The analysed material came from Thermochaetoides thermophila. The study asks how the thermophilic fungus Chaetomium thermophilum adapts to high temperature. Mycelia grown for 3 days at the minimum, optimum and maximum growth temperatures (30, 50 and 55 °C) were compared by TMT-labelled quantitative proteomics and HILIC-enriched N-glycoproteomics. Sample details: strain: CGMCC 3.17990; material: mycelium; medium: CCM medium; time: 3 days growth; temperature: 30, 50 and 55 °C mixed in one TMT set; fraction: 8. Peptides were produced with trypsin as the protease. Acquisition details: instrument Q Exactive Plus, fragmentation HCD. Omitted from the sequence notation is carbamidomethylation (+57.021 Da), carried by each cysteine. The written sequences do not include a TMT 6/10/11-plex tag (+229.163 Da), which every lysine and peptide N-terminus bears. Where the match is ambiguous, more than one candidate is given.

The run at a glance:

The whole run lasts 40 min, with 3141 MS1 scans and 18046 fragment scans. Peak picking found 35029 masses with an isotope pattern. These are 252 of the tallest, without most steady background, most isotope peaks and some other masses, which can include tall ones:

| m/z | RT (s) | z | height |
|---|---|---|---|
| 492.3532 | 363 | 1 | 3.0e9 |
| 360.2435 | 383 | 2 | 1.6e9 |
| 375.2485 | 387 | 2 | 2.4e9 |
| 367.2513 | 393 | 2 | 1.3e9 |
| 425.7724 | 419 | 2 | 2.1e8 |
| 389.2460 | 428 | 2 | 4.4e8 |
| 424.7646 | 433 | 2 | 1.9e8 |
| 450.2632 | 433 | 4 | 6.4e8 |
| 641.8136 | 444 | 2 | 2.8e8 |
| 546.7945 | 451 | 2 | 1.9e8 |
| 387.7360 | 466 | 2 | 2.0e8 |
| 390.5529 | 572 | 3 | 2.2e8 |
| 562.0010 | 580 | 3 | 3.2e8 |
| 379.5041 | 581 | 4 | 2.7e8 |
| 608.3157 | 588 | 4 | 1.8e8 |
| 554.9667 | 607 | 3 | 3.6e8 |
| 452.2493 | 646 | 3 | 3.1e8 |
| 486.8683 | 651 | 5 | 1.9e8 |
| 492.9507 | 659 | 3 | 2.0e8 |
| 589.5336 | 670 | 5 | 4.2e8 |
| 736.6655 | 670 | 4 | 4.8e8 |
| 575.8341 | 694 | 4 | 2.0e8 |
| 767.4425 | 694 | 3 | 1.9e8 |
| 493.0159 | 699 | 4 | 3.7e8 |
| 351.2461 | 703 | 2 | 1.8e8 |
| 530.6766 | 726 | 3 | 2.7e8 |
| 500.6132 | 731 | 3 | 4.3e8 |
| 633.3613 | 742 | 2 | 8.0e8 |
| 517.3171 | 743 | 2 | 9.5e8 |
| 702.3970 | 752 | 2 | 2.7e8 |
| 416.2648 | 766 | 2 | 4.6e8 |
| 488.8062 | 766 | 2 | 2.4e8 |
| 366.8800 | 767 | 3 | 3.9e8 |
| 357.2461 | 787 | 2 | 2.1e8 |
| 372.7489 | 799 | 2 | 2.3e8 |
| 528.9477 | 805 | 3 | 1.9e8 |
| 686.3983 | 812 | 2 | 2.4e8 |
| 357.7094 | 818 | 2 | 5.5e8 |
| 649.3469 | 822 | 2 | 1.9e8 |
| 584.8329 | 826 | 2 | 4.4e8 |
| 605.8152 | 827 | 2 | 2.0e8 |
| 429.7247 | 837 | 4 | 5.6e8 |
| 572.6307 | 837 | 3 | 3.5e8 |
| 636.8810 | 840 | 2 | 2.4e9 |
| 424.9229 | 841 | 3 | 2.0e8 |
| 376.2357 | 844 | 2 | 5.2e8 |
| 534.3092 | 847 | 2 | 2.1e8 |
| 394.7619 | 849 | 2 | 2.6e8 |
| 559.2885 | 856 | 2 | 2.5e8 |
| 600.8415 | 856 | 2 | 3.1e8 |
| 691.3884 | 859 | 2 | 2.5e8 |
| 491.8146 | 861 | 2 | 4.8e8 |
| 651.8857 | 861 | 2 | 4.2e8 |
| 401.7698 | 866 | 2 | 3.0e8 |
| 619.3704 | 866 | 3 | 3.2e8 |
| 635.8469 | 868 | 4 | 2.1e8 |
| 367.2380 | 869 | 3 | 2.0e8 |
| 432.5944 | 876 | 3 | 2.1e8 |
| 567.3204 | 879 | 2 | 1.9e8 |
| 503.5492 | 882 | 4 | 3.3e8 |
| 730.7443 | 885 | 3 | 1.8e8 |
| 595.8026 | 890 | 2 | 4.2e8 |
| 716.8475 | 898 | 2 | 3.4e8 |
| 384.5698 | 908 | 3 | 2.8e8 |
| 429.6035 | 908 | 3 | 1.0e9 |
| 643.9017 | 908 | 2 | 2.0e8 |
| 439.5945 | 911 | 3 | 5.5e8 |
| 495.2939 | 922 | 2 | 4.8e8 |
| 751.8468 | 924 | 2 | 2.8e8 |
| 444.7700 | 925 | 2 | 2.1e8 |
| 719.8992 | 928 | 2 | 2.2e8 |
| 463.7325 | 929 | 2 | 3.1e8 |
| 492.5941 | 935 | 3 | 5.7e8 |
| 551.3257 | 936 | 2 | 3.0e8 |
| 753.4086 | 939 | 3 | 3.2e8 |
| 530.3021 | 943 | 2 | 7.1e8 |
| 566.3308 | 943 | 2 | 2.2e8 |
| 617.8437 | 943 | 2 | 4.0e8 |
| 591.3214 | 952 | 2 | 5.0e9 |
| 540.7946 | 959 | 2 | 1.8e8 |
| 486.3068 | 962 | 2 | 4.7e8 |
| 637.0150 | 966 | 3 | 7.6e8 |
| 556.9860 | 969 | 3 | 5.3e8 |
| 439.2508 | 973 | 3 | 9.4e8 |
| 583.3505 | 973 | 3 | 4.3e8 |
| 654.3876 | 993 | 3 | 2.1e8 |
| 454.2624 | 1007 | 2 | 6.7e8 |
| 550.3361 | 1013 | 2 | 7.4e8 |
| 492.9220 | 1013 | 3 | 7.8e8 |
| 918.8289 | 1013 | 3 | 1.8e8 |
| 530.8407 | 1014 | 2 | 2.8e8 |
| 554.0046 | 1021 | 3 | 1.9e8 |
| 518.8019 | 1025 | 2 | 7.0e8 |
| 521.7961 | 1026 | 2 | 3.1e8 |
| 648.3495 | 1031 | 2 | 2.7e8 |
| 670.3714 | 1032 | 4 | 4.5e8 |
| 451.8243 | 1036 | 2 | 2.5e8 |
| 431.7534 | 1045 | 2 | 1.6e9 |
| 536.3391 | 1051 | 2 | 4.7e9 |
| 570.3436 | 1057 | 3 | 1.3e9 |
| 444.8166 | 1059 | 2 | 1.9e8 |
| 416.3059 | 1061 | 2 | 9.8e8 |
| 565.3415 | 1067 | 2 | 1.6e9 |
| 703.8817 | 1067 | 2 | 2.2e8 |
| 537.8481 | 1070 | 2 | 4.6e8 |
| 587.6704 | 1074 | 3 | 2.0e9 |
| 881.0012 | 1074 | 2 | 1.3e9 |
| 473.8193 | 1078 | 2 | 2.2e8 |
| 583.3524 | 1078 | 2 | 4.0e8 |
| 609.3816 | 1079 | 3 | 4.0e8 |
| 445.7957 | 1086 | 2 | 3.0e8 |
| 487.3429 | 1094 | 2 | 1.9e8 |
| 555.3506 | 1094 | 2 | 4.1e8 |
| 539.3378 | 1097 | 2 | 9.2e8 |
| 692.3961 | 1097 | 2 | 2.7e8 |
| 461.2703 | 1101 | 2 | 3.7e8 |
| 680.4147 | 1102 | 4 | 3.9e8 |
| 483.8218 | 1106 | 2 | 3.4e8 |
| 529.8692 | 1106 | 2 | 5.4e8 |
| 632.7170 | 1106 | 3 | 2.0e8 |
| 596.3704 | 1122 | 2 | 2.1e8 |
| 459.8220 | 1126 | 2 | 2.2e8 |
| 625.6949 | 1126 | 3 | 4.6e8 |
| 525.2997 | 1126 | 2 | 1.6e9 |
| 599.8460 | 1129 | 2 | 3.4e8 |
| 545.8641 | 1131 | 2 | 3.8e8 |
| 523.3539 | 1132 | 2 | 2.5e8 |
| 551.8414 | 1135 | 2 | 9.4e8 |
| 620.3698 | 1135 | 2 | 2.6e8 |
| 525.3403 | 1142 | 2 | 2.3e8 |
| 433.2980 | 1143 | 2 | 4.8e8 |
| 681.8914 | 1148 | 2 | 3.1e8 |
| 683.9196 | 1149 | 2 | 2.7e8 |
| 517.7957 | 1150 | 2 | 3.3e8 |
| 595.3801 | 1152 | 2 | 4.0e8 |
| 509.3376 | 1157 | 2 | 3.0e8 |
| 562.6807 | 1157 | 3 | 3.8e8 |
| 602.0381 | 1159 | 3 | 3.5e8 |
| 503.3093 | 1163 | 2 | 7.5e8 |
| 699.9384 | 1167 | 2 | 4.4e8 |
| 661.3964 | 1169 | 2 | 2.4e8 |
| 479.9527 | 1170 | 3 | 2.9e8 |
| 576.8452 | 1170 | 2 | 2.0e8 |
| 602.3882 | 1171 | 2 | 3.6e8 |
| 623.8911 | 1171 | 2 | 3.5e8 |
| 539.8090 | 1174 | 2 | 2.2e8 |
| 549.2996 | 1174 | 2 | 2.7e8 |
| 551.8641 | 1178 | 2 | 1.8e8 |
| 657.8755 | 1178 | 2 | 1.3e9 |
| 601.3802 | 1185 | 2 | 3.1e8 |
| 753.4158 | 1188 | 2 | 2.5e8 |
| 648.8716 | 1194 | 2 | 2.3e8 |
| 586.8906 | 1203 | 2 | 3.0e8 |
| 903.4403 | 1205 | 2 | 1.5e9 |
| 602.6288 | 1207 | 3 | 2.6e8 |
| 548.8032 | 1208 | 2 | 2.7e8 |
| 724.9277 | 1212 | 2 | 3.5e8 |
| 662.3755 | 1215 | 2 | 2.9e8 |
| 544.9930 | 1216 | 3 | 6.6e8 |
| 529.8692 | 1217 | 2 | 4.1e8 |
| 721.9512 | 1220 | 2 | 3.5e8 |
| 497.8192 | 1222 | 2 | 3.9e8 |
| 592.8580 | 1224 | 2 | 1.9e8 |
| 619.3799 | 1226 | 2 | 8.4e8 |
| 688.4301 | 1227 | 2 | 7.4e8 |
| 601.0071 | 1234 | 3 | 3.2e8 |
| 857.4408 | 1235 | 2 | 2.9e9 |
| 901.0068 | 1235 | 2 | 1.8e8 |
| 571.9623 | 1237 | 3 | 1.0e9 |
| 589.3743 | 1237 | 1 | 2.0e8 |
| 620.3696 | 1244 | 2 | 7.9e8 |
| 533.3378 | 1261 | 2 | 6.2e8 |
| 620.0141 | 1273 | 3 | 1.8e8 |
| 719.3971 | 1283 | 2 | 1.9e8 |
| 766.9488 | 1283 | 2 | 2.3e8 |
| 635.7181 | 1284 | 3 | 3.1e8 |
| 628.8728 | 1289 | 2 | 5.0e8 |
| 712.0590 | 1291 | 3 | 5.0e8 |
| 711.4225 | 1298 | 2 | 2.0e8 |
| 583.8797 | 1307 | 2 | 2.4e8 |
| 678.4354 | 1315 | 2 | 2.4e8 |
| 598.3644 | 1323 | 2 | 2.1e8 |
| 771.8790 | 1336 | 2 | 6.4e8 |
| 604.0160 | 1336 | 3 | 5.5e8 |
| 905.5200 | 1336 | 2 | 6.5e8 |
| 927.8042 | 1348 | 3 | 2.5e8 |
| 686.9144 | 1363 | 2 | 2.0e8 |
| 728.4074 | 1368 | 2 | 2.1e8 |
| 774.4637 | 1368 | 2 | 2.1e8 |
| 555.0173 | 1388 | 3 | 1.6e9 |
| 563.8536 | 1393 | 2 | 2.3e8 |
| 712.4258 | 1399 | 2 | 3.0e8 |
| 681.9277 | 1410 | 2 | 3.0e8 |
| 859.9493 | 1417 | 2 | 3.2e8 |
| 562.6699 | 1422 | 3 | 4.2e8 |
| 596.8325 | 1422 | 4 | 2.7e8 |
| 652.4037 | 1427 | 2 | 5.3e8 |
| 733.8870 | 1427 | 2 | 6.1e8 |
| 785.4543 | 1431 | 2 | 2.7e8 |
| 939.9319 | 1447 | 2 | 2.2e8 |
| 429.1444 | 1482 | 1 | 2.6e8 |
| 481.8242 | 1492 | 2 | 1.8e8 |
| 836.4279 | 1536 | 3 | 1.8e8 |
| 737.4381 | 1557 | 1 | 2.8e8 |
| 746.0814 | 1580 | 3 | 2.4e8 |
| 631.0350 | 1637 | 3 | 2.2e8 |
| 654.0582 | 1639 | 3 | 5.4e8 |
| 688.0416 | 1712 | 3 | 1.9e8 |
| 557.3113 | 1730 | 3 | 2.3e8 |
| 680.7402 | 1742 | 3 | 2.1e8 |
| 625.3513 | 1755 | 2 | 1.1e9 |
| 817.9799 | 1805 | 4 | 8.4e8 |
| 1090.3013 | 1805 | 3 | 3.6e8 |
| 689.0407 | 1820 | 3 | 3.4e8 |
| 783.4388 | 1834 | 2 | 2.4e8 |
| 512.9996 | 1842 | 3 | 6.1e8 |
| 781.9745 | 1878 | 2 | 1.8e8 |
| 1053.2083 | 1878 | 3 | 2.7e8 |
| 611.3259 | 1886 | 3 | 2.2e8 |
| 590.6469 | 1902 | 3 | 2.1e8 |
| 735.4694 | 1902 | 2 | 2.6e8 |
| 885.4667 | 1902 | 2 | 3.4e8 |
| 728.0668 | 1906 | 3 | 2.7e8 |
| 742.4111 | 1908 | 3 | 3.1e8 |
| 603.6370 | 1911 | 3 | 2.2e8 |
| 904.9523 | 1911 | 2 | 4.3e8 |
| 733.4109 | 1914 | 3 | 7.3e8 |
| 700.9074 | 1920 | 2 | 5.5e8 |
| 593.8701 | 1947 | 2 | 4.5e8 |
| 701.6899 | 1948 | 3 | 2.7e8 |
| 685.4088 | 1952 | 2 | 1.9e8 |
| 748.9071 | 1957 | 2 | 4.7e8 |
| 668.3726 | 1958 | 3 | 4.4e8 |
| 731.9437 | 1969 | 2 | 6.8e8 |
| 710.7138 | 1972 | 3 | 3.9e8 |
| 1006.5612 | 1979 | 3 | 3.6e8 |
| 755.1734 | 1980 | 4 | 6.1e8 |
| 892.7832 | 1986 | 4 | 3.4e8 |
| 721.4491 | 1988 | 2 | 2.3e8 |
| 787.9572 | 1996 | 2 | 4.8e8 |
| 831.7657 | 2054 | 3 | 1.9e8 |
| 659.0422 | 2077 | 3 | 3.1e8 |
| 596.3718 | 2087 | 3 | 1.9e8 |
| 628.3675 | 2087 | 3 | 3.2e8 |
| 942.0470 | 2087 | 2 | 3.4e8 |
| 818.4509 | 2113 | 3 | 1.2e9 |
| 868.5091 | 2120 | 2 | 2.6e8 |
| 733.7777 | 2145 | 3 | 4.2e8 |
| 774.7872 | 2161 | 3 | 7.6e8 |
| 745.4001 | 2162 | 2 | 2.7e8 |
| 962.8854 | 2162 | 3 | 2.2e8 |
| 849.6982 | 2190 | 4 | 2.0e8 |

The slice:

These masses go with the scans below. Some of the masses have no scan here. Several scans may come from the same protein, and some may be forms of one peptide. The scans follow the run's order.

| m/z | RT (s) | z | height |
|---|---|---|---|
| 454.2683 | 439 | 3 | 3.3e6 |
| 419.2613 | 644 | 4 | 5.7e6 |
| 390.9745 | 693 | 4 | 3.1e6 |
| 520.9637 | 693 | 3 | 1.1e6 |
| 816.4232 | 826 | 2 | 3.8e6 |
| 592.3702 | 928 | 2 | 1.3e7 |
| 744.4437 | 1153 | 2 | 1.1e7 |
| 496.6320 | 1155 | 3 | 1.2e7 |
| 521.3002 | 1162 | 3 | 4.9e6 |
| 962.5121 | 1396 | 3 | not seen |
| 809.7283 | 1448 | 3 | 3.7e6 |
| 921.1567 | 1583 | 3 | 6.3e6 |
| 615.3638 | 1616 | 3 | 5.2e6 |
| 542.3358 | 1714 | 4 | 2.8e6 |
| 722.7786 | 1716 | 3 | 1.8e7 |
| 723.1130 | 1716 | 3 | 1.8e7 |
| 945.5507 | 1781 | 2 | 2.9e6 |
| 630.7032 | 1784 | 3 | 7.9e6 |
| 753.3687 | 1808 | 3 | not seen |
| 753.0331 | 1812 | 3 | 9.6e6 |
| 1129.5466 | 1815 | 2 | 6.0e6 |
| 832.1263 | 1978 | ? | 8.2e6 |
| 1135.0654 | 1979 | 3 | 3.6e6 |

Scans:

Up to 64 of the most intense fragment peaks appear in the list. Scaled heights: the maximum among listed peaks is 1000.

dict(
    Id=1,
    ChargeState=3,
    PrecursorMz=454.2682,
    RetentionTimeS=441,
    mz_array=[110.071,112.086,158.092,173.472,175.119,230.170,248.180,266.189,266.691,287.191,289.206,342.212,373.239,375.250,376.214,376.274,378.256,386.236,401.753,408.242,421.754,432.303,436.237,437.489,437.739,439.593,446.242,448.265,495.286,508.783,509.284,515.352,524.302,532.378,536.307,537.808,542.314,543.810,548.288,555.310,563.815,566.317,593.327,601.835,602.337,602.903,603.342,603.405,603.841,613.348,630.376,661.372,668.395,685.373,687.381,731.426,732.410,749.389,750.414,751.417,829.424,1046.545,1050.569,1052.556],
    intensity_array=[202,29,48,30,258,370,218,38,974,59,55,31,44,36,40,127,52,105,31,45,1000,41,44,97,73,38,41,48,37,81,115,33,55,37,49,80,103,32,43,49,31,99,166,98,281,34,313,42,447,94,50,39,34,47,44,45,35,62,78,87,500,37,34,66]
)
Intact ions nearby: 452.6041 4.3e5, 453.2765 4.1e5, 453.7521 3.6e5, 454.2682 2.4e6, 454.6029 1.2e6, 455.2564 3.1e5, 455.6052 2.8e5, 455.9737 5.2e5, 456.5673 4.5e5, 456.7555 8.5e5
Proposed sequence: GPASATDKR [65%]
Labelled peaks: 112.086 = immonium R-NH3, 158.092 = y1-NH3, 175.119 = y1, 230.170 = whole tag, 266.691 = y2^2, 287.191 = b1, 448.265 = prec-H2O^3, 515.352 = y2-NH3, 524.302 = b4-H2O, 532.378 = y2, 537.808 = y8^2, 542.314 = b4, 613.348 = b5, 630.376 = y3-NH3, 731.426 = y4-NH3, 829.424 = b7

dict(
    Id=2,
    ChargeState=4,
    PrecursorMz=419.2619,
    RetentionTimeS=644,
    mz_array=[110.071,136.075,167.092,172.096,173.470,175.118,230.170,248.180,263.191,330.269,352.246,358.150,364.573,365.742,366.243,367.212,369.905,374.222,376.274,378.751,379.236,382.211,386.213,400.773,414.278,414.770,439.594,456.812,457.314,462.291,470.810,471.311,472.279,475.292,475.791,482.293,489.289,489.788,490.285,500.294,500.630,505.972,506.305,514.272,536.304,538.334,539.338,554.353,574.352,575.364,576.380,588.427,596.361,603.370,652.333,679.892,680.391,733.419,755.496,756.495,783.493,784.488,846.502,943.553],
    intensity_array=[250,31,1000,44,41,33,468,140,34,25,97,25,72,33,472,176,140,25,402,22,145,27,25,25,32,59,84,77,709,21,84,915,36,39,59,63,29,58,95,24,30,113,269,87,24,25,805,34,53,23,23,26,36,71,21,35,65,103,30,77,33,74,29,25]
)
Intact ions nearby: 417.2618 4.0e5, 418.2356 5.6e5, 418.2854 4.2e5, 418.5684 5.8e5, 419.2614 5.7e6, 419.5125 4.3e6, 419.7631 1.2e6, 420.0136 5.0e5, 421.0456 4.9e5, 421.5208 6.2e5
Proposed sequence: no reliable match

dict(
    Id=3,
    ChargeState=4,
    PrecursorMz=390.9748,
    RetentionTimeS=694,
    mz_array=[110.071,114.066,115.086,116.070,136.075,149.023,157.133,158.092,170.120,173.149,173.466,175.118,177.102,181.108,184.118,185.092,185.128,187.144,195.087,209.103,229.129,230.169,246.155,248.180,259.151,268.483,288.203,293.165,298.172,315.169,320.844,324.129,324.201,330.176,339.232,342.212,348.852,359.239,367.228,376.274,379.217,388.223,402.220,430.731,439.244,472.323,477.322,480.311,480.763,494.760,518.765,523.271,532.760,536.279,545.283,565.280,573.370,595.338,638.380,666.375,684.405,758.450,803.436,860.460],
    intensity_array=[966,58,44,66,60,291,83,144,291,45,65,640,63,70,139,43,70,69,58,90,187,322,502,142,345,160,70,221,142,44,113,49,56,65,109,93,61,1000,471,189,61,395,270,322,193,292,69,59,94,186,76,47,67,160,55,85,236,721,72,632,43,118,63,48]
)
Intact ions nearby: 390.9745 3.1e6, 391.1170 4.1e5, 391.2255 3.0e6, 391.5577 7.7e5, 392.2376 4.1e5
Proposed sequence: HLDAHGQTLLAR [99%]
Labelled peaks: 110.071 = immonium H, 157.133 = int LA-CO, 158.092 = y1-NH3, 175.118 = y1, 181.108 = int AH-CO, 184.118 = b1^2, 185.128 = int LA, 195.087 = int HG, 209.103 = int AH, 229.129 = y2-NH3, 230.169 = whole tag, 246.155 = y2, 268.483 = b5^3, 298.172 = b3^2, 324.129 = int DAH, 330.176 = b7^3, 339.232 = a1, 342.212 = y3-NH3, 359.239 = y3, 367.228 = b1, 402.220 = b5^2, 430.731 = b6^2, 439.244 = b10^3, 472.323 = y4, 480.311 = b2, 494.760 = b7^2, 536.279 = b8-H2O^2, 545.283 = b8^2, 573.370 = y5, 595.338 = b3, 638.380 = a4, 666.375 = b4, 684.405 = y6-NH3, 758.450 = y7, 803.436 = b5, 860.460 = b6

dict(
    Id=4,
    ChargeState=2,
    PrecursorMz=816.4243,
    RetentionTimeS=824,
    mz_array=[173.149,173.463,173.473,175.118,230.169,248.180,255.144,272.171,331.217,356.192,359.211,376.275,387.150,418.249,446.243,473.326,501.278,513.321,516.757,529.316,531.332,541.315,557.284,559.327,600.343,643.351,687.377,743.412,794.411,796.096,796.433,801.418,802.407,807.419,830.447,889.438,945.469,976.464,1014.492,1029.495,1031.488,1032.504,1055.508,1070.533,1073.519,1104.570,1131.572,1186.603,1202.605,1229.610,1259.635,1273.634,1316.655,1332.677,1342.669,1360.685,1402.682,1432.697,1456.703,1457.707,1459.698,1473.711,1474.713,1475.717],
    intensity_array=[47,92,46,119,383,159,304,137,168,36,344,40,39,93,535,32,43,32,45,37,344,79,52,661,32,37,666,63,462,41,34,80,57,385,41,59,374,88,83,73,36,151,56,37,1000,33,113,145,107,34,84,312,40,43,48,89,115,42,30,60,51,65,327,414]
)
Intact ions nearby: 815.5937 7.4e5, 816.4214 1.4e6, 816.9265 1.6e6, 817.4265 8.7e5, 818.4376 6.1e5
Proposed sequence: ESLPSSDSVAGTPR [99%]
Labelled peaks: 175.118 = y1, 230.169 = whole tag, 255.144 = y2-NH3, 272.171 = y2, 331.217 = a1, 356.192 = y3-NH3, 359.211 = b1, 387.150 = int PSSD, 418.249 = a2, 446.243 = b2, 501.278 = y5, 531.332 = a3, 541.315 = b3-H2O, 559.327 = b3, 600.343 = y6, 687.377 = y7, 743.412 = b5, 802.407 = y8, 807.419 = prec-H2O^2, 830.447 = b6, 889.438 = y9, 945.469 = b7, 976.464 = y10, 1014.492 = b8-H2O, 1032.504 = b8, 1055.508 = y11-H2O, 1073.519 = y11, 1131.572 = b9, 1186.603 = y12, 1202.605 = b10, 1259.635 = b11, 1273.634 = y13, 1332.677 = a12, 1342.669 = b12-H2O, 1360.685 = b12

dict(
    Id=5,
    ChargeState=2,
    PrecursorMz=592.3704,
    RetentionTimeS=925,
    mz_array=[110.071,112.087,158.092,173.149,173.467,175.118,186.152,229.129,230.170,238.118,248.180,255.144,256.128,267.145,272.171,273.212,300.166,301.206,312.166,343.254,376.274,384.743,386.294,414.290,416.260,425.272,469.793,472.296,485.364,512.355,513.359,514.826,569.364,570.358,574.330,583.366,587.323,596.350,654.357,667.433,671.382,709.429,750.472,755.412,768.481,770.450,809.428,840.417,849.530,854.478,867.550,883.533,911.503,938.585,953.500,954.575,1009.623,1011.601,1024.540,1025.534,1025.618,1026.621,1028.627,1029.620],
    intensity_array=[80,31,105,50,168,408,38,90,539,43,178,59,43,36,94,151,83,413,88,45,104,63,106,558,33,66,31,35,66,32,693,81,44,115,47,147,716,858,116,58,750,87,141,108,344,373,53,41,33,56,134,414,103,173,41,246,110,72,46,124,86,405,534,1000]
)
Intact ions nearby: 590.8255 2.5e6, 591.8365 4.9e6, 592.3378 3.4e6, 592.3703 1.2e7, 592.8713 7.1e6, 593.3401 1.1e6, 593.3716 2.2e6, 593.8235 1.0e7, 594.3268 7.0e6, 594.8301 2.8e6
Proposed sequence: AIVPGTVAAR [99%]
Labelled peaks: 112.087 = immonium R-NH3, 158.092 = y1-NH3, 175.118 = y1, 229.129 = y2-NH3, 230.170 = whole tag, 238.118 = int PGT-H2O, 256.128 = int PGT, 273.212 = a1, 300.166 = y3-NH3, 301.206 = b1, 386.294 = a2, 414.290 = b2, 416.260 = y4, 485.364 = a3, 513.359 = b3, 574.330 = y6, 583.366 = prec-H2O^2, 654.357 = y7-NH3, 667.433 = b5, 671.382 = y7, 750.472 = b6-H2O, 768.481 = b6, 770.450 = y8, 849.530 = b7-H2O, 867.550 = b7, 883.533 = y9, 938.585 = b8, 1009.623 = b9

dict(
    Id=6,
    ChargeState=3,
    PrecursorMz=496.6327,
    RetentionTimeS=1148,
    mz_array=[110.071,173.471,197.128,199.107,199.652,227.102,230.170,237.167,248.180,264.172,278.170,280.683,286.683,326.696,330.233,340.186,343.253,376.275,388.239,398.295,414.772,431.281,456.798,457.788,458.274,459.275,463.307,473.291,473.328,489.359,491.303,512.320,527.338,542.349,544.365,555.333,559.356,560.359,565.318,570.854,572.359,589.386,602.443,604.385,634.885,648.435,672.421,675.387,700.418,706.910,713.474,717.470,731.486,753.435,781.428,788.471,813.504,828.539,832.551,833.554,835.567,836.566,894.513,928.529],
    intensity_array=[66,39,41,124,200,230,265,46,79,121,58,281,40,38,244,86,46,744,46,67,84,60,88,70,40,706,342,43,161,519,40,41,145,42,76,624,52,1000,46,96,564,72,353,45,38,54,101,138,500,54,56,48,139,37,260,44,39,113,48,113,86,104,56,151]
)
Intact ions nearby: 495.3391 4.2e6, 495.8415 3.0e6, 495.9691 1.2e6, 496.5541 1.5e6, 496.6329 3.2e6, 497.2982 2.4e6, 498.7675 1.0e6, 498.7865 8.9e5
Proposed sequence: TGALQLDPSK [99%]
Labelled peaks: 230.170 = whole tag, 280.683 = y3^2, 376.275 = y1, 388.239 = b2, 431.281 = a3, 459.275 = b3, 463.307 = y2, 542.349 = y3-H2O, 544.365 = a4, 560.359 = y3, 572.359 = b4, 672.421 = a5, 675.387 = y4, 700.418 = b5, 788.471 = y5, 813.504 = b6, 928.529 = b7

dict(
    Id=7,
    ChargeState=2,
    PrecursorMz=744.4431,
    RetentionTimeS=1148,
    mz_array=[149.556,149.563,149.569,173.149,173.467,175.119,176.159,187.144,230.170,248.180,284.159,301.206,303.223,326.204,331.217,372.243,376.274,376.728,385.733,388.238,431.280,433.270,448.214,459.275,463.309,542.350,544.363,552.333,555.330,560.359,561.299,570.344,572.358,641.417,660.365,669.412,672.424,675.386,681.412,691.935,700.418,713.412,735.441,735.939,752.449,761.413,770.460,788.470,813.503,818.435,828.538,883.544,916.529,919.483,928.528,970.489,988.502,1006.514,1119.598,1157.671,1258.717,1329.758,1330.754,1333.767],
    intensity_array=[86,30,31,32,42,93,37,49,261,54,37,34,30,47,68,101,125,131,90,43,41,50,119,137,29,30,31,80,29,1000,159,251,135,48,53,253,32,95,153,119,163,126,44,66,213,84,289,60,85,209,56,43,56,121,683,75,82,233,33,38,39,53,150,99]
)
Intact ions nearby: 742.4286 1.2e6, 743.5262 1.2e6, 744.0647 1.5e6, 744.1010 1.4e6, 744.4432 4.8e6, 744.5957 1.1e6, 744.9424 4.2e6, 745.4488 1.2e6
The same neutral mass as scan 6, in a different charge state and at about the same time. Shared peaks include scan 6's b5, b6, b7, y1, y2, y3, y4 and y5.
Proposed sequence: TGALQLDPSK [99%]
Labelled peaks: 230.170 = whole tag, 303.223 = a1, 331.217 = b1, 376.274 = y1, 385.733 = y5-H2O^2, 388.238 = b2, 431.280 = a3, 459.275 = b3, 463.309 = y2, 542.350 = y3-H2O, 544.363 = a4, 560.359 = y3, 572.358 = b4, 672.424 = a5, 675.386 = y4, 700.418 = b5, 735.441 = prec-H2O^2, 735.939 = prec-H2O^2 isotope, 770.460 = y5-H2O, 788.470 = y5, 813.503 = b6, 916.529 = y6, 928.528 = b7, 1157.671 = y9

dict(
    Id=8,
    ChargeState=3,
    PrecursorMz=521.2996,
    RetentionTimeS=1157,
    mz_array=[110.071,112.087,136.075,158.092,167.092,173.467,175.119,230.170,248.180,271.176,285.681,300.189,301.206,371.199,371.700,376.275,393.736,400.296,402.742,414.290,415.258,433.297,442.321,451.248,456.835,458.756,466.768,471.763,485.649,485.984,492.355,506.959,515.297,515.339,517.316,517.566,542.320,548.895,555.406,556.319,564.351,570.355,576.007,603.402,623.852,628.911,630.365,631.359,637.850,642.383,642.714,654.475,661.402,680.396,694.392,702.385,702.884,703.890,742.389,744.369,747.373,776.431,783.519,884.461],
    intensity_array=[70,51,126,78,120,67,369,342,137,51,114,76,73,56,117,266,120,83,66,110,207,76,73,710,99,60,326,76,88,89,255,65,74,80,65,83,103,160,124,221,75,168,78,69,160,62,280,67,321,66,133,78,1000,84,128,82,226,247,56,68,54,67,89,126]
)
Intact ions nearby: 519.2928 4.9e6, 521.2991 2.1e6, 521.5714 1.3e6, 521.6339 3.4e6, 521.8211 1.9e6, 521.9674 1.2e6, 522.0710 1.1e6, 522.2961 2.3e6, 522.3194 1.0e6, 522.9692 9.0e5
Proposed sequence: AITDRDPLYLR [99%]
Labelled peaks: 112.087 = immonium R-NH3, 136.075 = immonium Y, 158.092 = y1-NH3, 175.119 = y1, 230.170 = whole tag, 271.176 = y2-NH3, 301.206 = b1, 393.736 = b5^2, 414.290 = b2, 451.248 = b6^2, 466.768 = y7^2, 515.297 = prec-H2O^3, 515.339 = b3, 556.319 = b8^2, 564.351 = y4, 630.365 = b4, 637.850 = b9^2, 661.402 = y5, 694.392 = b10^2, 776.431 = y6, 884.461 = b6-NH3

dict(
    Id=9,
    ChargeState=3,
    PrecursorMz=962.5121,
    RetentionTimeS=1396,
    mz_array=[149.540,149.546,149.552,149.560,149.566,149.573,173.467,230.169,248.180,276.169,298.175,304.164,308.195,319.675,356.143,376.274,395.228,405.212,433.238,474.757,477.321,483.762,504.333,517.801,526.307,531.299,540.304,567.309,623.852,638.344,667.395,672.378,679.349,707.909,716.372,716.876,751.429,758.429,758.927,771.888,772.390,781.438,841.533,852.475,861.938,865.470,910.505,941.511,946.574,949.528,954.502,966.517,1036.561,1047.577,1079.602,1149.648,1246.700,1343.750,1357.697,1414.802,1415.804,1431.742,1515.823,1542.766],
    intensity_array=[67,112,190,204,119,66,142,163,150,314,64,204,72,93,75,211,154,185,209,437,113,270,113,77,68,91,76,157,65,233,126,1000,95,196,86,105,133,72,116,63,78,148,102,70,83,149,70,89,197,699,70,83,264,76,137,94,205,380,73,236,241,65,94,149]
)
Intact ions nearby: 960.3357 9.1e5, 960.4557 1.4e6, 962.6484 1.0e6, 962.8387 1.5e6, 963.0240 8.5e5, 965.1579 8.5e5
Proposed sequence: AEHALNTLYDGQPPLSPANYQK [99%]
Labelled peaks: 230.169 = whole tag, 298.175 = int PLS, 308.195 = int PPL, 319.675 = b4^2, 376.274 = y1, 395.228 = int PPLS, 433.238 = b6^2, 474.757 = b7-H2O^2, 483.762 = b7^2, 504.333 = y2, 531.299 = b8-H2O^2, 540.304 = b8^2, 567.309 = b3, 623.852 = y9^2, 638.344 = b4, 667.395 = y3, 672.378 = y10^2, 679.349 = b10^2, 751.429 = b5, 771.888 = b12^2, 772.390 = b12^2 isotope, 781.438 = y4, 852.475 = y5, 865.470 = b6, 949.528 = y6, 966.517 = b7, 1036.561 = y7, 1079.602 = b8, 1149.648 = y8, 1246.700 = y9, 1343.750 = y10, 1357.697 = b10, 1542.766 = b12

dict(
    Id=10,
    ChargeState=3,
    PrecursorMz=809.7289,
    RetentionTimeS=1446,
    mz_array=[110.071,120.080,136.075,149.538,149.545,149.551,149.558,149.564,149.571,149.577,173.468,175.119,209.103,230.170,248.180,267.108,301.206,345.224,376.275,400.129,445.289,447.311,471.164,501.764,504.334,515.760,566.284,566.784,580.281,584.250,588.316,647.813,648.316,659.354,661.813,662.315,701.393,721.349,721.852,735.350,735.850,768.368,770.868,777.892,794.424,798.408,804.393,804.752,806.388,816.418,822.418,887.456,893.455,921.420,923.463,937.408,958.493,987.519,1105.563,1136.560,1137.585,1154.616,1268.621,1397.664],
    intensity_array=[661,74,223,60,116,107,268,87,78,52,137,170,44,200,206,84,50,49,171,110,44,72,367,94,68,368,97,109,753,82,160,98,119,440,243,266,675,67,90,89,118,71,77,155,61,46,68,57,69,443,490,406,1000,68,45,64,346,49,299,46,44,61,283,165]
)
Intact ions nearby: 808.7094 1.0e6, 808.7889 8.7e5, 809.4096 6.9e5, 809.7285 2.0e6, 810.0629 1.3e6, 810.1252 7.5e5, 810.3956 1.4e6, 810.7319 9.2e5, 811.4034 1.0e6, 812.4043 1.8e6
Proposed sequence: ASAEAYAHEYFAAN[Deamidated]GGIEVAR [99%]
Labelled peaks: 110.071 = immonium H, 120.080 = immonium F, 136.075 = immonium Y, 175.119 = y1, 209.103 = int AH, 230.170 = whole tag, 267.108 = int HE, 301.206 = b1, 345.224 = y3, 515.760 = b8^2, 580.281 = b9^2, 588.316 = b4, 659.354 = b5, 661.813 = b10^2, 662.315 = b10^2 isotope, 701.393 = y7, 735.350 = b11^2, 735.850 = b11^2 isotope, 770.868 = b12^2, 794.424 = a6, 798.408 = y8-H2O, 806.388 = b13^2, 816.418 = y8, 822.418 = b6, 887.456 = y9, 893.455 = b7, 958.493 = y10, 1105.563 = y11, 1268.621 = y12, 1397.664 = y13

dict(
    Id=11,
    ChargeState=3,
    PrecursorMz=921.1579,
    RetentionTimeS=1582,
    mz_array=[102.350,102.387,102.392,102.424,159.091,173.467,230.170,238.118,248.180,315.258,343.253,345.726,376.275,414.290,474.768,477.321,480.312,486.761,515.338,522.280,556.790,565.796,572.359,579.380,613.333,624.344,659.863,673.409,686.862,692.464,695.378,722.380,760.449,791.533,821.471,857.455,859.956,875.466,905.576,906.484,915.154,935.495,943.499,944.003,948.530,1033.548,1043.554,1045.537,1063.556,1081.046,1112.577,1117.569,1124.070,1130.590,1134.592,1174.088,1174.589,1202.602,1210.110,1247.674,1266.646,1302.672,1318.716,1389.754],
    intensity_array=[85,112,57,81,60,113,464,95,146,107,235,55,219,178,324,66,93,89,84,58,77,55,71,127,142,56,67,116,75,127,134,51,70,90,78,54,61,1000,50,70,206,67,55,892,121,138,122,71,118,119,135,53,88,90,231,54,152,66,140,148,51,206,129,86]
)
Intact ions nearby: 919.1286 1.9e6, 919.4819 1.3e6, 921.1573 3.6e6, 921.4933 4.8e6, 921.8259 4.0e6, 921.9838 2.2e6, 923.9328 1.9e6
Proposed sequence: LATGTSDPASLEAALADEEASRK [99%]
Labelled peaks: 230.170 = whole tag, 315.258 = a1, 343.253 = b1, 345.726 = y4^2, 376.275 = y1, 414.290 = b2, 474.768 = y6^2, 515.338 = b3, 572.359 = b4, 624.344 = y9^2, 659.863 = y10^2, 673.409 = b5, 686.862 = y11-NH3^2, 695.378 = y11^2, 857.455 = b7-H2O, 859.956 = y14^2, 875.466 = b7, 915.154 = prec-H2O^3, 935.495 = y16-NH3^2, 944.003 = y16^2, 948.530 = y6, 1043.554 = b9, 1045.537 = y7-H2O, 1063.556 = y7, 1112.577 = b10-H2O, 1117.569 = y8-NH3, 1124.070 = y20^2, 1130.590 = b10, 1134.592 = y8, 1174.589 = y21^2, 1210.110 = y22^2, 1247.674 = y9, 1318.716 = y10, 1389.754 = y11

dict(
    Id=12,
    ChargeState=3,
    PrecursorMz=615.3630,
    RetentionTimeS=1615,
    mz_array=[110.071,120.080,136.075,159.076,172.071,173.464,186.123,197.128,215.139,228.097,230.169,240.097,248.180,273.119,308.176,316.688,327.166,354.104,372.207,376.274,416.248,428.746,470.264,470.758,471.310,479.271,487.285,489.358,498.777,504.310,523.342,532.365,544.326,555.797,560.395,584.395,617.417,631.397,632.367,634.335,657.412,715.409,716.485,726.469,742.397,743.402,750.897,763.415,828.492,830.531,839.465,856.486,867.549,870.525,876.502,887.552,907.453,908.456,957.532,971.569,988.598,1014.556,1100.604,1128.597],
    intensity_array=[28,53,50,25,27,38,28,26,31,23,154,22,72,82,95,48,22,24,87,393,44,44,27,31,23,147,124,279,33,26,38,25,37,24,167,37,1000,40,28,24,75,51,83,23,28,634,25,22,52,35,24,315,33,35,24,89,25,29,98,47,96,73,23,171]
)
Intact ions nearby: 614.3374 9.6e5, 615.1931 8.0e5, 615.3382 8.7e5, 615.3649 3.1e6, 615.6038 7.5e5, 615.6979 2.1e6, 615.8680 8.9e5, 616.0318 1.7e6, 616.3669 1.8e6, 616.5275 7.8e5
Proposed sequence: WAQQITGNVGALK [99%]
Labelled peaks: 159.076 = int TG, 172.071 = int GN, 197.128 = int IT-H2O, 215.139 = int IT, 230.169 = whole tag, 273.119 = int TGN, 376.274 = y1, 416.248 = b1, 487.285 = b2, 489.358 = y2, 560.395 = y3, 617.417 = y4, 715.409 = a4, 716.485 = y5, 743.402 = b4, 828.492 = a5, 830.531 = y6, 839.465 = b5-NH3, 856.486 = b5, 870.525 = y7-NH3, 887.552 = y7, 957.532 = b6, 971.569 = y8-NH3, 988.598 = y8, 1014.556 = b7, 1100.604 = a8, 1128.597 = b8

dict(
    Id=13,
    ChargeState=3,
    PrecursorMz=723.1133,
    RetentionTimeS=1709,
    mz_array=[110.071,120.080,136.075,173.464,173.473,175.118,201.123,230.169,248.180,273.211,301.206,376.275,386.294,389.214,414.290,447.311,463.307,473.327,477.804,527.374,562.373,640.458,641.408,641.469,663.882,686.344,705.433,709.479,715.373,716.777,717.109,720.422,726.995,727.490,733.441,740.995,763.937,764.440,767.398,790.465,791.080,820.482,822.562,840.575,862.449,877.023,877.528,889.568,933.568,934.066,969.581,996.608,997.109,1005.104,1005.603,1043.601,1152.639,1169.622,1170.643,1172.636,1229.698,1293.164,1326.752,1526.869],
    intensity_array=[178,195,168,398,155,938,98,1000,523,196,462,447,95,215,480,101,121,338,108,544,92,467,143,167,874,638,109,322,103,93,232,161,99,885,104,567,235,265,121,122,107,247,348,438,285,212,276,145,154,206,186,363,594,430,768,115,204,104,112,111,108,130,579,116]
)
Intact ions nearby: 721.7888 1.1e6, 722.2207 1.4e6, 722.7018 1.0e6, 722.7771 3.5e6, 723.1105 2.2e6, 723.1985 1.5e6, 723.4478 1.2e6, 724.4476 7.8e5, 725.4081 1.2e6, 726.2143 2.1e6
Proposed sequence: AILLSLPSVKPAEVDR via the M+1 peak [99%]
Labelled peaks: 175.118 = y1, 201.123 = int LS, 230.169 = whole tag, 273.211 = a1, 301.206 = b1, 386.294 = a2, 389.214 = y3, 414.290 = b2, 527.374 = b3, 640.458 = b4, 663.882 = y10^2, 686.344 = y6, 709.479 = b5-H2O, 716.777 = prec-H2O^3, 717.109 = prec-NH3^3, 720.422 = y11^2, 727.490 = b5, 740.995 = b10^2, 763.937 = y12^2, 764.440 = y12^2 isotope, 820.482 = y13^2, 822.562 = b6-H2O, 840.575 = b6, 877.023 = y14^2, 877.528 = y14^2 isotope, 889.568 = b13^2, 933.568 = y15^2, 934.066 = y15^2 isotope, 996.608 = b15^2, 997.109 = b15^2 isotope, 1043.601 = y7, 1229.698 = y9, 1326.752 = y10, 1526.869 = y12

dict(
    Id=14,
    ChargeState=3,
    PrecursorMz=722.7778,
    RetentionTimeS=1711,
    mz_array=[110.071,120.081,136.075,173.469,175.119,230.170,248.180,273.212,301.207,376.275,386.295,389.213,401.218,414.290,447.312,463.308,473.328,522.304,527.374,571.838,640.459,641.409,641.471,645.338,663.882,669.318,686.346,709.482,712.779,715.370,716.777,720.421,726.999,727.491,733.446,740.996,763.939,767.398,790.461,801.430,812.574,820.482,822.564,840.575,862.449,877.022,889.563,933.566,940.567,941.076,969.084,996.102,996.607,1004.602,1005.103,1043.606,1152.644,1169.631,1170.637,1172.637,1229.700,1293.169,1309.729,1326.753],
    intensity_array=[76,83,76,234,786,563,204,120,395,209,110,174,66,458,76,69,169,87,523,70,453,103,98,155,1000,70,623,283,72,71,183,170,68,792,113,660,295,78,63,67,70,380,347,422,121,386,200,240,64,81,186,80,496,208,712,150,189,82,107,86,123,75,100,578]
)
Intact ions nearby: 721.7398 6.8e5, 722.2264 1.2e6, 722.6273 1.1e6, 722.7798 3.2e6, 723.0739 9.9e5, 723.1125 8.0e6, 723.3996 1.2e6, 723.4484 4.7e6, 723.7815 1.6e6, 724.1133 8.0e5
Proposed sequence: AILLSLPSVKPAEVDR [99%]
Labelled peaks: 175.119 = y1, 230.170 = whole tag, 273.212 = a1, 301.207 = b1, 386.295 = a2, 389.213 = y3, 414.290 = b2, 522.304 = y7^2, 527.374 = b3, 571.838 = y8^2, 640.459 = b4, 663.882 = y10^2, 669.318 = y6-NH3, 686.346 = y6, 709.482 = b5-H2O, 716.777 = prec-H2O^3, 720.421 = y11^2, 727.491 = b5, 740.996 = b10^2, 763.939 = y12^2, 812.574 = a6, 820.482 = y13^2, 822.564 = b6-H2O, 840.575 = b6, 877.022 = y14^2, 889.563 = b13^2, 933.566 = y15^2, 996.607 = b15^2, 1043.606 = y7, 1229.700 = y9, 1309.729 = y10-NH3, 1326.753 = y10

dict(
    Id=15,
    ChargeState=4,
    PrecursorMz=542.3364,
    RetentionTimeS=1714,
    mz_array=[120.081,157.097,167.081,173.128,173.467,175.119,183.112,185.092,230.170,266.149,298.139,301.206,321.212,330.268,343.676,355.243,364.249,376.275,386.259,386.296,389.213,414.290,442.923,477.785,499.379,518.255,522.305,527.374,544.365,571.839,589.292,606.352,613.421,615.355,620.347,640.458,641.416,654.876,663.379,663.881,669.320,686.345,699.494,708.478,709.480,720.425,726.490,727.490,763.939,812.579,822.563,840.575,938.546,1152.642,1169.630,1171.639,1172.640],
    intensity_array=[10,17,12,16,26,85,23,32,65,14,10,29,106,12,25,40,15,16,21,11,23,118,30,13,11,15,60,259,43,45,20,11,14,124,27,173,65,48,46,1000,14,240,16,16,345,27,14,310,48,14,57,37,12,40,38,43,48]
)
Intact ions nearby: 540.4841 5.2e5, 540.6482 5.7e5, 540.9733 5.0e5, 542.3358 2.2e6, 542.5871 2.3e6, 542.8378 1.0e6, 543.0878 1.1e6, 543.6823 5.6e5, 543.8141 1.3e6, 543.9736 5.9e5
Same neutral mass as scan 14, in a different charge state and at about the same time. Recurring here: that scan's y1, y3, y6, y7^2, y8^2, y10^2, y11^2 and y12^2.
Proposed sequence: AILLSLPSVKPAEVDR [99%]
Labelled peaks: 157.097 = int PS-CO, 167.081 = int PS-H2O, 175.119 = y1, 185.092 = int PS, 230.170 = whole tag, 298.139 = int PAE, 301.206 = b1, 343.676 = y6^2, 386.296 = a2, 389.213 = y3, 414.290 = b2, 442.923 = y10^3, 499.379 = a3, 518.255 = y4, 522.305 = y7^2, 527.374 = b3, 544.365 = int SVK, 571.839 = y8^2, 589.292 = y5, 606.352 = y9-H2O^2, 615.355 = y9^2, 640.458 = b4, 641.416 = int PSVK, 654.876 = y10-H2O^2, 663.881 = y10^2, 669.320 = y6-NH3, 686.345 = y6, 699.494 = a5, 709.480 = b5-H2O, 720.425 = y11^2, 727.490 = b5, 763.939 = y12^2, 812.579 = a6, 822.563 = b6-H2O, 840.575 = b6

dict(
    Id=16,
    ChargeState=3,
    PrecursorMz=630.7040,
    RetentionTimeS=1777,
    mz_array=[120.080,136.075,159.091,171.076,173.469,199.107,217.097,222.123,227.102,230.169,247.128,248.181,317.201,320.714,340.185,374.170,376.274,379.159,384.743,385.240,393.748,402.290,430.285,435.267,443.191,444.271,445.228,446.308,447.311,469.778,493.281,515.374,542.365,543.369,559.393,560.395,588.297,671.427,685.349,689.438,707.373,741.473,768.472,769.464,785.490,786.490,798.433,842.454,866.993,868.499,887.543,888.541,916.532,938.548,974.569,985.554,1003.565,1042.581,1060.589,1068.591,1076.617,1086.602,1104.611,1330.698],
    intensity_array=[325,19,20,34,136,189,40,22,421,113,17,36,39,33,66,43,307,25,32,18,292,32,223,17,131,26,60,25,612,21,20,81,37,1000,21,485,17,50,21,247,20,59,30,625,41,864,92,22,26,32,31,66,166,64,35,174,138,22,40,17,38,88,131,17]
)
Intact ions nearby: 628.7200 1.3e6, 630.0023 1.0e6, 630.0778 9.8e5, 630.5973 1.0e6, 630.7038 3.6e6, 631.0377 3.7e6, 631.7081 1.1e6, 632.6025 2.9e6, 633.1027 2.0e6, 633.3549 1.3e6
Proposed sequence: SIIPEFSTPEIAK [99%]
Labelled peaks: 120.080 = immonium F, 199.107 = int TP, 227.102 = int PE, 230.169 = whole tag, 317.201 = b1, 340.185 = int IPE, 374.170 = int PEF, 376.274 = y1, 384.743 = y5-H2O^2, 393.748 = y5^2, 402.290 = a2, 430.285 = b2, 435.267 = y6-H2O^2, 444.271 = y6^2, 447.311 = y2, 515.374 = a3, 543.369 = b3, 560.395 = y3, 671.427 = y4-H2O, 689.438 = y4, 741.473 = a5, 768.472 = y5-H2O, 769.464 = b5, 786.490 = y5, 887.543 = y6, 888.541 = a6, 916.532 = b6, 974.569 = y7, 985.554 = b7-H2O, 1003.565 = b7, 1076.617 = a8, 1086.602 = b8-H2O, 1104.611 = b8, 1330.698 = b10

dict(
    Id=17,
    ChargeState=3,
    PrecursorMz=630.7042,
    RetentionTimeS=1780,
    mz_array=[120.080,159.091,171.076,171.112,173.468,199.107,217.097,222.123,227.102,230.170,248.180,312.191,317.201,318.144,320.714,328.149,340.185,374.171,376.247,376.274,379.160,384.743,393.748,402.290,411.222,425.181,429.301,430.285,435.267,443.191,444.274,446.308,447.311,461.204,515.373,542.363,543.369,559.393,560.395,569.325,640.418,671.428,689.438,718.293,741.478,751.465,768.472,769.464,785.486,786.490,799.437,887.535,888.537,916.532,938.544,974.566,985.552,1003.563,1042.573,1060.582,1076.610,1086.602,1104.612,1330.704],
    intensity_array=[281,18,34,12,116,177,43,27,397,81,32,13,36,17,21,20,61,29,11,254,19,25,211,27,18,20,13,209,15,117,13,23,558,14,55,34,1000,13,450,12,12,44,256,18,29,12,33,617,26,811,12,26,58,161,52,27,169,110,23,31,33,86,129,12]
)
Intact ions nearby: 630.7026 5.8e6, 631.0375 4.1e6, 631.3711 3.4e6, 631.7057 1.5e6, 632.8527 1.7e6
Same precursor as scan 16 and at about the same time. Recurring here: scan 16's y2, y3, y4, y5, y5^2, y6, y6^2 and y7.
Proposed sequence: SIIPEFSTPEIAK [99%]
Labelled peaks: 120.080 = immonium F, 171.112 = int TP-CO, 199.107 = int TP, 227.102 = int PE, 230.170 = whole tag, 317.201 = b1, 328.149 = int TPE, 340.185 = int IPE, 374.171 = int PEF, 376.274 = y1, 384.743 = y5-H2O^2, 393.748 = y5^2, 402.290 = a2, 411.222 = int PEIA, 429.301 = y2-H2O, 430.285 = b2, 435.267 = y6-H2O^2, 444.274 = y6^2, 447.311 = y2, 461.204 = int PEFS, 515.373 = a3, 543.369 = b3, 560.395 = y3, 640.418 = b4, 671.428 = y4-H2O, 689.438 = y4, 768.472 = y5-H2O, 769.464 = b5, 786.490 = y5, 887.535 = y6, 888.537 = a6, 916.532 = b6, 974.566 = y7, 985.552 = b7-H2O, 1003.563 = b7, 1076.610 = a8, 1086.602 = b8-H2O, 1104.612 = b8, 1330.704 = b10

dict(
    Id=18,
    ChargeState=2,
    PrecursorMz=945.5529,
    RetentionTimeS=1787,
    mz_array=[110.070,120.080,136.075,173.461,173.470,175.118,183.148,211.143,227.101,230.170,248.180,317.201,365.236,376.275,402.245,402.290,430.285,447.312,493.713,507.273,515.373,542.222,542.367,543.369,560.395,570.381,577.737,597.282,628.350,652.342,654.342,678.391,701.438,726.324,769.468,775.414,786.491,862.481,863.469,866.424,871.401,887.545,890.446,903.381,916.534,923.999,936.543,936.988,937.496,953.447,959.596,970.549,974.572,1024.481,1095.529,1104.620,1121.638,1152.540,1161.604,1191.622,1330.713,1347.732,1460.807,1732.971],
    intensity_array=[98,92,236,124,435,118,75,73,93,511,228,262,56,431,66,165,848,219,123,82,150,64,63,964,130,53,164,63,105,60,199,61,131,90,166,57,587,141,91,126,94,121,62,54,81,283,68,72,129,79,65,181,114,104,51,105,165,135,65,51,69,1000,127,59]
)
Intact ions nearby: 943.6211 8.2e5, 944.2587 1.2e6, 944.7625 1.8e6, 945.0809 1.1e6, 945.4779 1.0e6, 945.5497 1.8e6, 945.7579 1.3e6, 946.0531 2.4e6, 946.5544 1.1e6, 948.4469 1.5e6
Same neutral mass as scan 17, in a different charge state and at about the same time. The peaks in common include scan 17's b8, b10, y1, y2, y3, y5, y6 and y7.
Proposed sequence: SIIPEFSTPEIAK [99%]
Labelled peaks: 120.080 = immonium F, 183.148 = int IP-CO, 211.143 = int IP, 227.101 = int PE, 230.170 = whole tag, 317.201 = b1, 376.275 = y1, 402.290 = a2, 430.285 = b2, 447.312 = y2, 515.373 = a3, 543.369 = b3, 560.395 = y3, 769.468 = b5, 786.491 = y5, 887.545 = y6, 916.534 = b6, 936.543 = prec-H2O^2, 974.572 = y7, 1104.620 = b8, 1121.638 = y8, 1330.713 = b10, 1347.732 = y10, 1460.807 = y11

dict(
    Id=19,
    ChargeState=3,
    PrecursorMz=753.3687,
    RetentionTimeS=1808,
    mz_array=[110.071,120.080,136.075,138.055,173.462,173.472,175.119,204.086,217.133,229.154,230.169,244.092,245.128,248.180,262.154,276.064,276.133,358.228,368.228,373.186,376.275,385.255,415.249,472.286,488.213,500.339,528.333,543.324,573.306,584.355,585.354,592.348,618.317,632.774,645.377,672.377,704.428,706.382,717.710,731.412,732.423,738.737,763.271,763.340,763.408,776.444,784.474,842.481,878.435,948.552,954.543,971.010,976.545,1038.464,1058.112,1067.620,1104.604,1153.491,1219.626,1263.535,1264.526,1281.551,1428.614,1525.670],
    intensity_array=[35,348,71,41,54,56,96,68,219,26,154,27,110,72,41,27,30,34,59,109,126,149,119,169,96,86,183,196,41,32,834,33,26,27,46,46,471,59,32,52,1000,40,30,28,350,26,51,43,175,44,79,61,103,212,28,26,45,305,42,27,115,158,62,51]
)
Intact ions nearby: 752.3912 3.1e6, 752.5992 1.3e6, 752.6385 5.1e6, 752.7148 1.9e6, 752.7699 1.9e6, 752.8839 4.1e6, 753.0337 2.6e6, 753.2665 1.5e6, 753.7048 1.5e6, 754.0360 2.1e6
Proposed sequence: GAGIGFPFQDCDGYASPLR via the M+1 peak [99%]
Labelled peaks: 120.080 = immonium F, 136.075 = immonium Y, 175.119 = y1, 217.133 = int FP-CO, 230.169 = whole tag, 244.092 = int QD, 245.128 = int FP, 276.064 = int DC, 276.133 = int FQ, 358.228 = b2, 368.228 = y3-NH3, 373.186 = int PFQ, 385.255 = y3, 415.249 = b3, 472.286 = y4, 488.213 = int PFQD, 500.339 = a4, 528.333 = b4, 543.324 = y5, 585.354 = b5, 704.428 = a6, 706.382 = y6, 732.423 = b6, 763.271 = int PFQDCD, 763.340 = y13^2, 763.408 = y7, 878.435 = y8, 948.552 = a8, 976.545 = b8, 1038.464 = y9, 1104.604 = b9, 1153.491 = y10, 1219.626 = b10, 1263.535 = y11-H2O, 1264.526 = y11-NH3, 1281.551 = y11, 1428.614 = y12, 1525.670 = y13

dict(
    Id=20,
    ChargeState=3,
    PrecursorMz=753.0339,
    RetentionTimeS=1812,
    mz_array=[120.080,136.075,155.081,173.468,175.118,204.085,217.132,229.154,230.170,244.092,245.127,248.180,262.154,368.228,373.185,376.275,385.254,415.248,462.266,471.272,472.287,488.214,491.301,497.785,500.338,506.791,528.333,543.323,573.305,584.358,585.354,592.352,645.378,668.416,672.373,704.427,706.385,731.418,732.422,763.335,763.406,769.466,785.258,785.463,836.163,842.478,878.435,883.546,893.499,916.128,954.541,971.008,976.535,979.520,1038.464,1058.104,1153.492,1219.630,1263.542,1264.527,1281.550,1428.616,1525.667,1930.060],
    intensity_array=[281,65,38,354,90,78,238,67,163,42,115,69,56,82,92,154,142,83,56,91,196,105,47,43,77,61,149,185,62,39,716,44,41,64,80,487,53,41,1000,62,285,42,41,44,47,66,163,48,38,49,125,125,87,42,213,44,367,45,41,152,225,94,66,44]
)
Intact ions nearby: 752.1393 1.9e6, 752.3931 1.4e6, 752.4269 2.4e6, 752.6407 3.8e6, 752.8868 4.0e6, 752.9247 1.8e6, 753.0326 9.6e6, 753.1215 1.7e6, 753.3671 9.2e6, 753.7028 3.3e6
Proposed sequence: GAGIGFPFQDCDGYASPLR [99%]
Labelled peaks: 120.080 = immonium F, 136.075 = immonium Y, 175.118 = y1, 217.132 = int FP-CO, 230.170 = whole tag, 244.092 = int QD, 245.127 = int FP, 368.228 = y3-NH3, 373.185 = int PFQ, 385.254 = y3, 415.248 = b3, 472.287 = y4, 488.214 = int PFQD, 500.338 = a4, 528.333 = b4, 543.323 = y5, 585.354 = b5, 704.427 = a6, 706.385 = y6, 732.422 = b6, 763.335 = y13^2, 763.406 = y7, 878.435 = y8, 976.535 = b8, 1038.464 = y9, 1153.492 = y10, 1219.630 = b10, 1263.542 = y11-H2O, 1264.527 = y11-NH3, 1281.550 = y11, 1428.616 = y12, 1525.667 = y13

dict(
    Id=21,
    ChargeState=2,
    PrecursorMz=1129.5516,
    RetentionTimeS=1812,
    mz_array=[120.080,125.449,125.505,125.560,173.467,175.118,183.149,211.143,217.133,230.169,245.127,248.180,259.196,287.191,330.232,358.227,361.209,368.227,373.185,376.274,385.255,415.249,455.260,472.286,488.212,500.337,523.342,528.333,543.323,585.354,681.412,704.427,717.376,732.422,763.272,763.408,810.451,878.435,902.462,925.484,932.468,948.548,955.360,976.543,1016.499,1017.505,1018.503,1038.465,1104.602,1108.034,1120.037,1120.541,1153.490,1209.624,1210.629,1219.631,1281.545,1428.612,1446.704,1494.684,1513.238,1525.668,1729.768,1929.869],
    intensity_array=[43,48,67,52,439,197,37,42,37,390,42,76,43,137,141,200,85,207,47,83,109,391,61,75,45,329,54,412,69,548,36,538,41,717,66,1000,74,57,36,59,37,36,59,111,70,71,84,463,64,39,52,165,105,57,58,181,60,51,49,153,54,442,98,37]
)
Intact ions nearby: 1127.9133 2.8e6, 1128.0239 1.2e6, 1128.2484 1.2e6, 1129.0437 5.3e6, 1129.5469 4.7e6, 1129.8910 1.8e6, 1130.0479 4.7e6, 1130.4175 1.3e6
Proposed sequence: GAGIGFPFQDCDGYASPLR via the M+1 peak [99%]
Labelled peaks: 120.080 = immonium F, 175.118 = y1, 183.149 = int PL-CO, 211.143 = int PL, 217.133 = int FP-CO, 230.169 = whole tag, 245.127 = int FP, 259.196 = a1, 287.191 = b1, 330.232 = a2, 358.227 = b2, 368.227 = y3-NH3, 373.185 = int PFQ, 385.255 = y3, 415.249 = b3, 455.260 = y4-NH3, 472.286 = y4, 488.212 = int PFQD, 500.337 = a4, 528.333 = b4, 543.323 = y5, 585.354 = b5, 704.427 = a6, 732.422 = b6, 763.272 = int PFQDCD, 763.408 = y7, 878.435 = y8, 948.548 = a8, 976.543 = b8, 1038.465 = y9, 1104.602 = b9, 1120.037 = prec-H2O^2, 1120.541 = prec-NH3^2, 1153.490 = y10, 1219.631 = b10, 1281.545 = y11, 1428.612 = y12, 1494.684 = b12, 1525.668 = y13, 1729.768 = y15

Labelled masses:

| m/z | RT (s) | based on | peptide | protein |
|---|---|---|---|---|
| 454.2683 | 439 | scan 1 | GPASATDKR (uncertain) | Striatin N-terminal domain-containing protein (G0RYQ9), if the peptide is right |
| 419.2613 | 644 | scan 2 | unknown | - |
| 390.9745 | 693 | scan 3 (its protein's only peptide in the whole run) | HLDAHGQTLLAR | NAD-independent histone deacetylase-like protein (G0S5A6) (rests on one peptide) |
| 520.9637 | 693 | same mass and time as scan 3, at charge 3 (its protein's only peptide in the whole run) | HLDAHGQTLLAR | NAD-independent histone deacetylase-like protein (G0S5A6) (rests on one peptide) |
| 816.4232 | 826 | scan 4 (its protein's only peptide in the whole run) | ESLPSSDSVAGTPR | Zn(2)-C6 fungal-type domain-containing protein (G0S229) (rests on one peptide) |
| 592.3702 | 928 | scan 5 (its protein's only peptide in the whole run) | AIVPGTVAAR | Nitrate reductase [NADPH] (G0S2S8) (rests on one peptide) |
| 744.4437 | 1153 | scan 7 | TGALQLDPSK | DUF1996 domain-containing protein (G0S751) |
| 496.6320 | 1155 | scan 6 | TGALQLDPSK | DUF1996 domain-containing protein (G0S751) |
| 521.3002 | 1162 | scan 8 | AITDRDPLYLR | Importin N-terminal domain-containing protein (G0SB02) |
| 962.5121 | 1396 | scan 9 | AEHALNTLYDGQPPLSPANYQK | Importin N-terminal domain-containing protein (G0SB02) |
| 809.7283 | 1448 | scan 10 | ASAEAYAHEYFAAN[Deamidated]GGIEVAR | Maintenance of telomere capping protein 1 (G0SI47) |
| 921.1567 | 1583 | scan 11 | LATGTSDPASLEAALADEEASRK | Striatin N-terminal domain-containing protein (G0RYQ9) |
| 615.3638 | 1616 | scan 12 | WAQQITGNVGALK | Maintenance of telomere capping protein 1 (G0SI47) |
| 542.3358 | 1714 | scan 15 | AILLSLPSVKPAEVDR | Importin N-terminal domain-containing protein (G0SB02) |
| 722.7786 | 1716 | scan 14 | AILLSLPSVKPAEVDR | Importin N-terminal domain-containing protein (G0SB02) |
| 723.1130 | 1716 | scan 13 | AILLSLPSVKPAEVDR via the M+1 peak | Importin N-terminal domain-containing protein (G0SB02) |
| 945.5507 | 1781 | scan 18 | SIIPEFSTPEIAK | Importin N-terminal domain-containing protein (G0SB02) |
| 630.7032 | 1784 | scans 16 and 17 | SIIPEFSTPEIAK | Importin N-terminal domain-containing protein (G0SB02) |
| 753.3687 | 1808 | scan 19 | GAGIGFPFQDCDGYASPLR via the M+1 peak | DUF1996 domain-containing protein (G0S751) |
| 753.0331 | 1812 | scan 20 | GAGIGFPFQDCDGYASPLR | DUF1996 domain-containing protein (G0S751) |
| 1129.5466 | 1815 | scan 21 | GAGIGFPFQDCDGYASPLR via the M+1 peak | DUF1996 domain-containing protein (G0S751) |
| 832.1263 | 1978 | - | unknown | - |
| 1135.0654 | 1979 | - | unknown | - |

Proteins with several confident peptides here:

- Scans 6, 7, 19, 20 and 21: 2 peptides of DUF1996 domain-containing protein (CTHT_0027450, G0S751, Chaetomium thermophilum). These scans cover residues 146-155 and 195-213 of its 560 residues.
- Scans 8, 9, 13, 14, 15, 16, 17 and 18: 4 peptides of Importin N-terminal domain-containing protein (CTHT_0048410, G0SB02, Chaetomium thermophilum). These scans cover residues 113-123, 493-514, 1079-1091 and 1177-1192 of its 1283 residues.
- Scans 10 and 12: 2 peptides of Maintenance of telomere capping protein 1 (CTHT_0074470, G0SI47, Chaetomium thermophilum). These scans cover residues 168-180 and 305-325 of its 512 residues.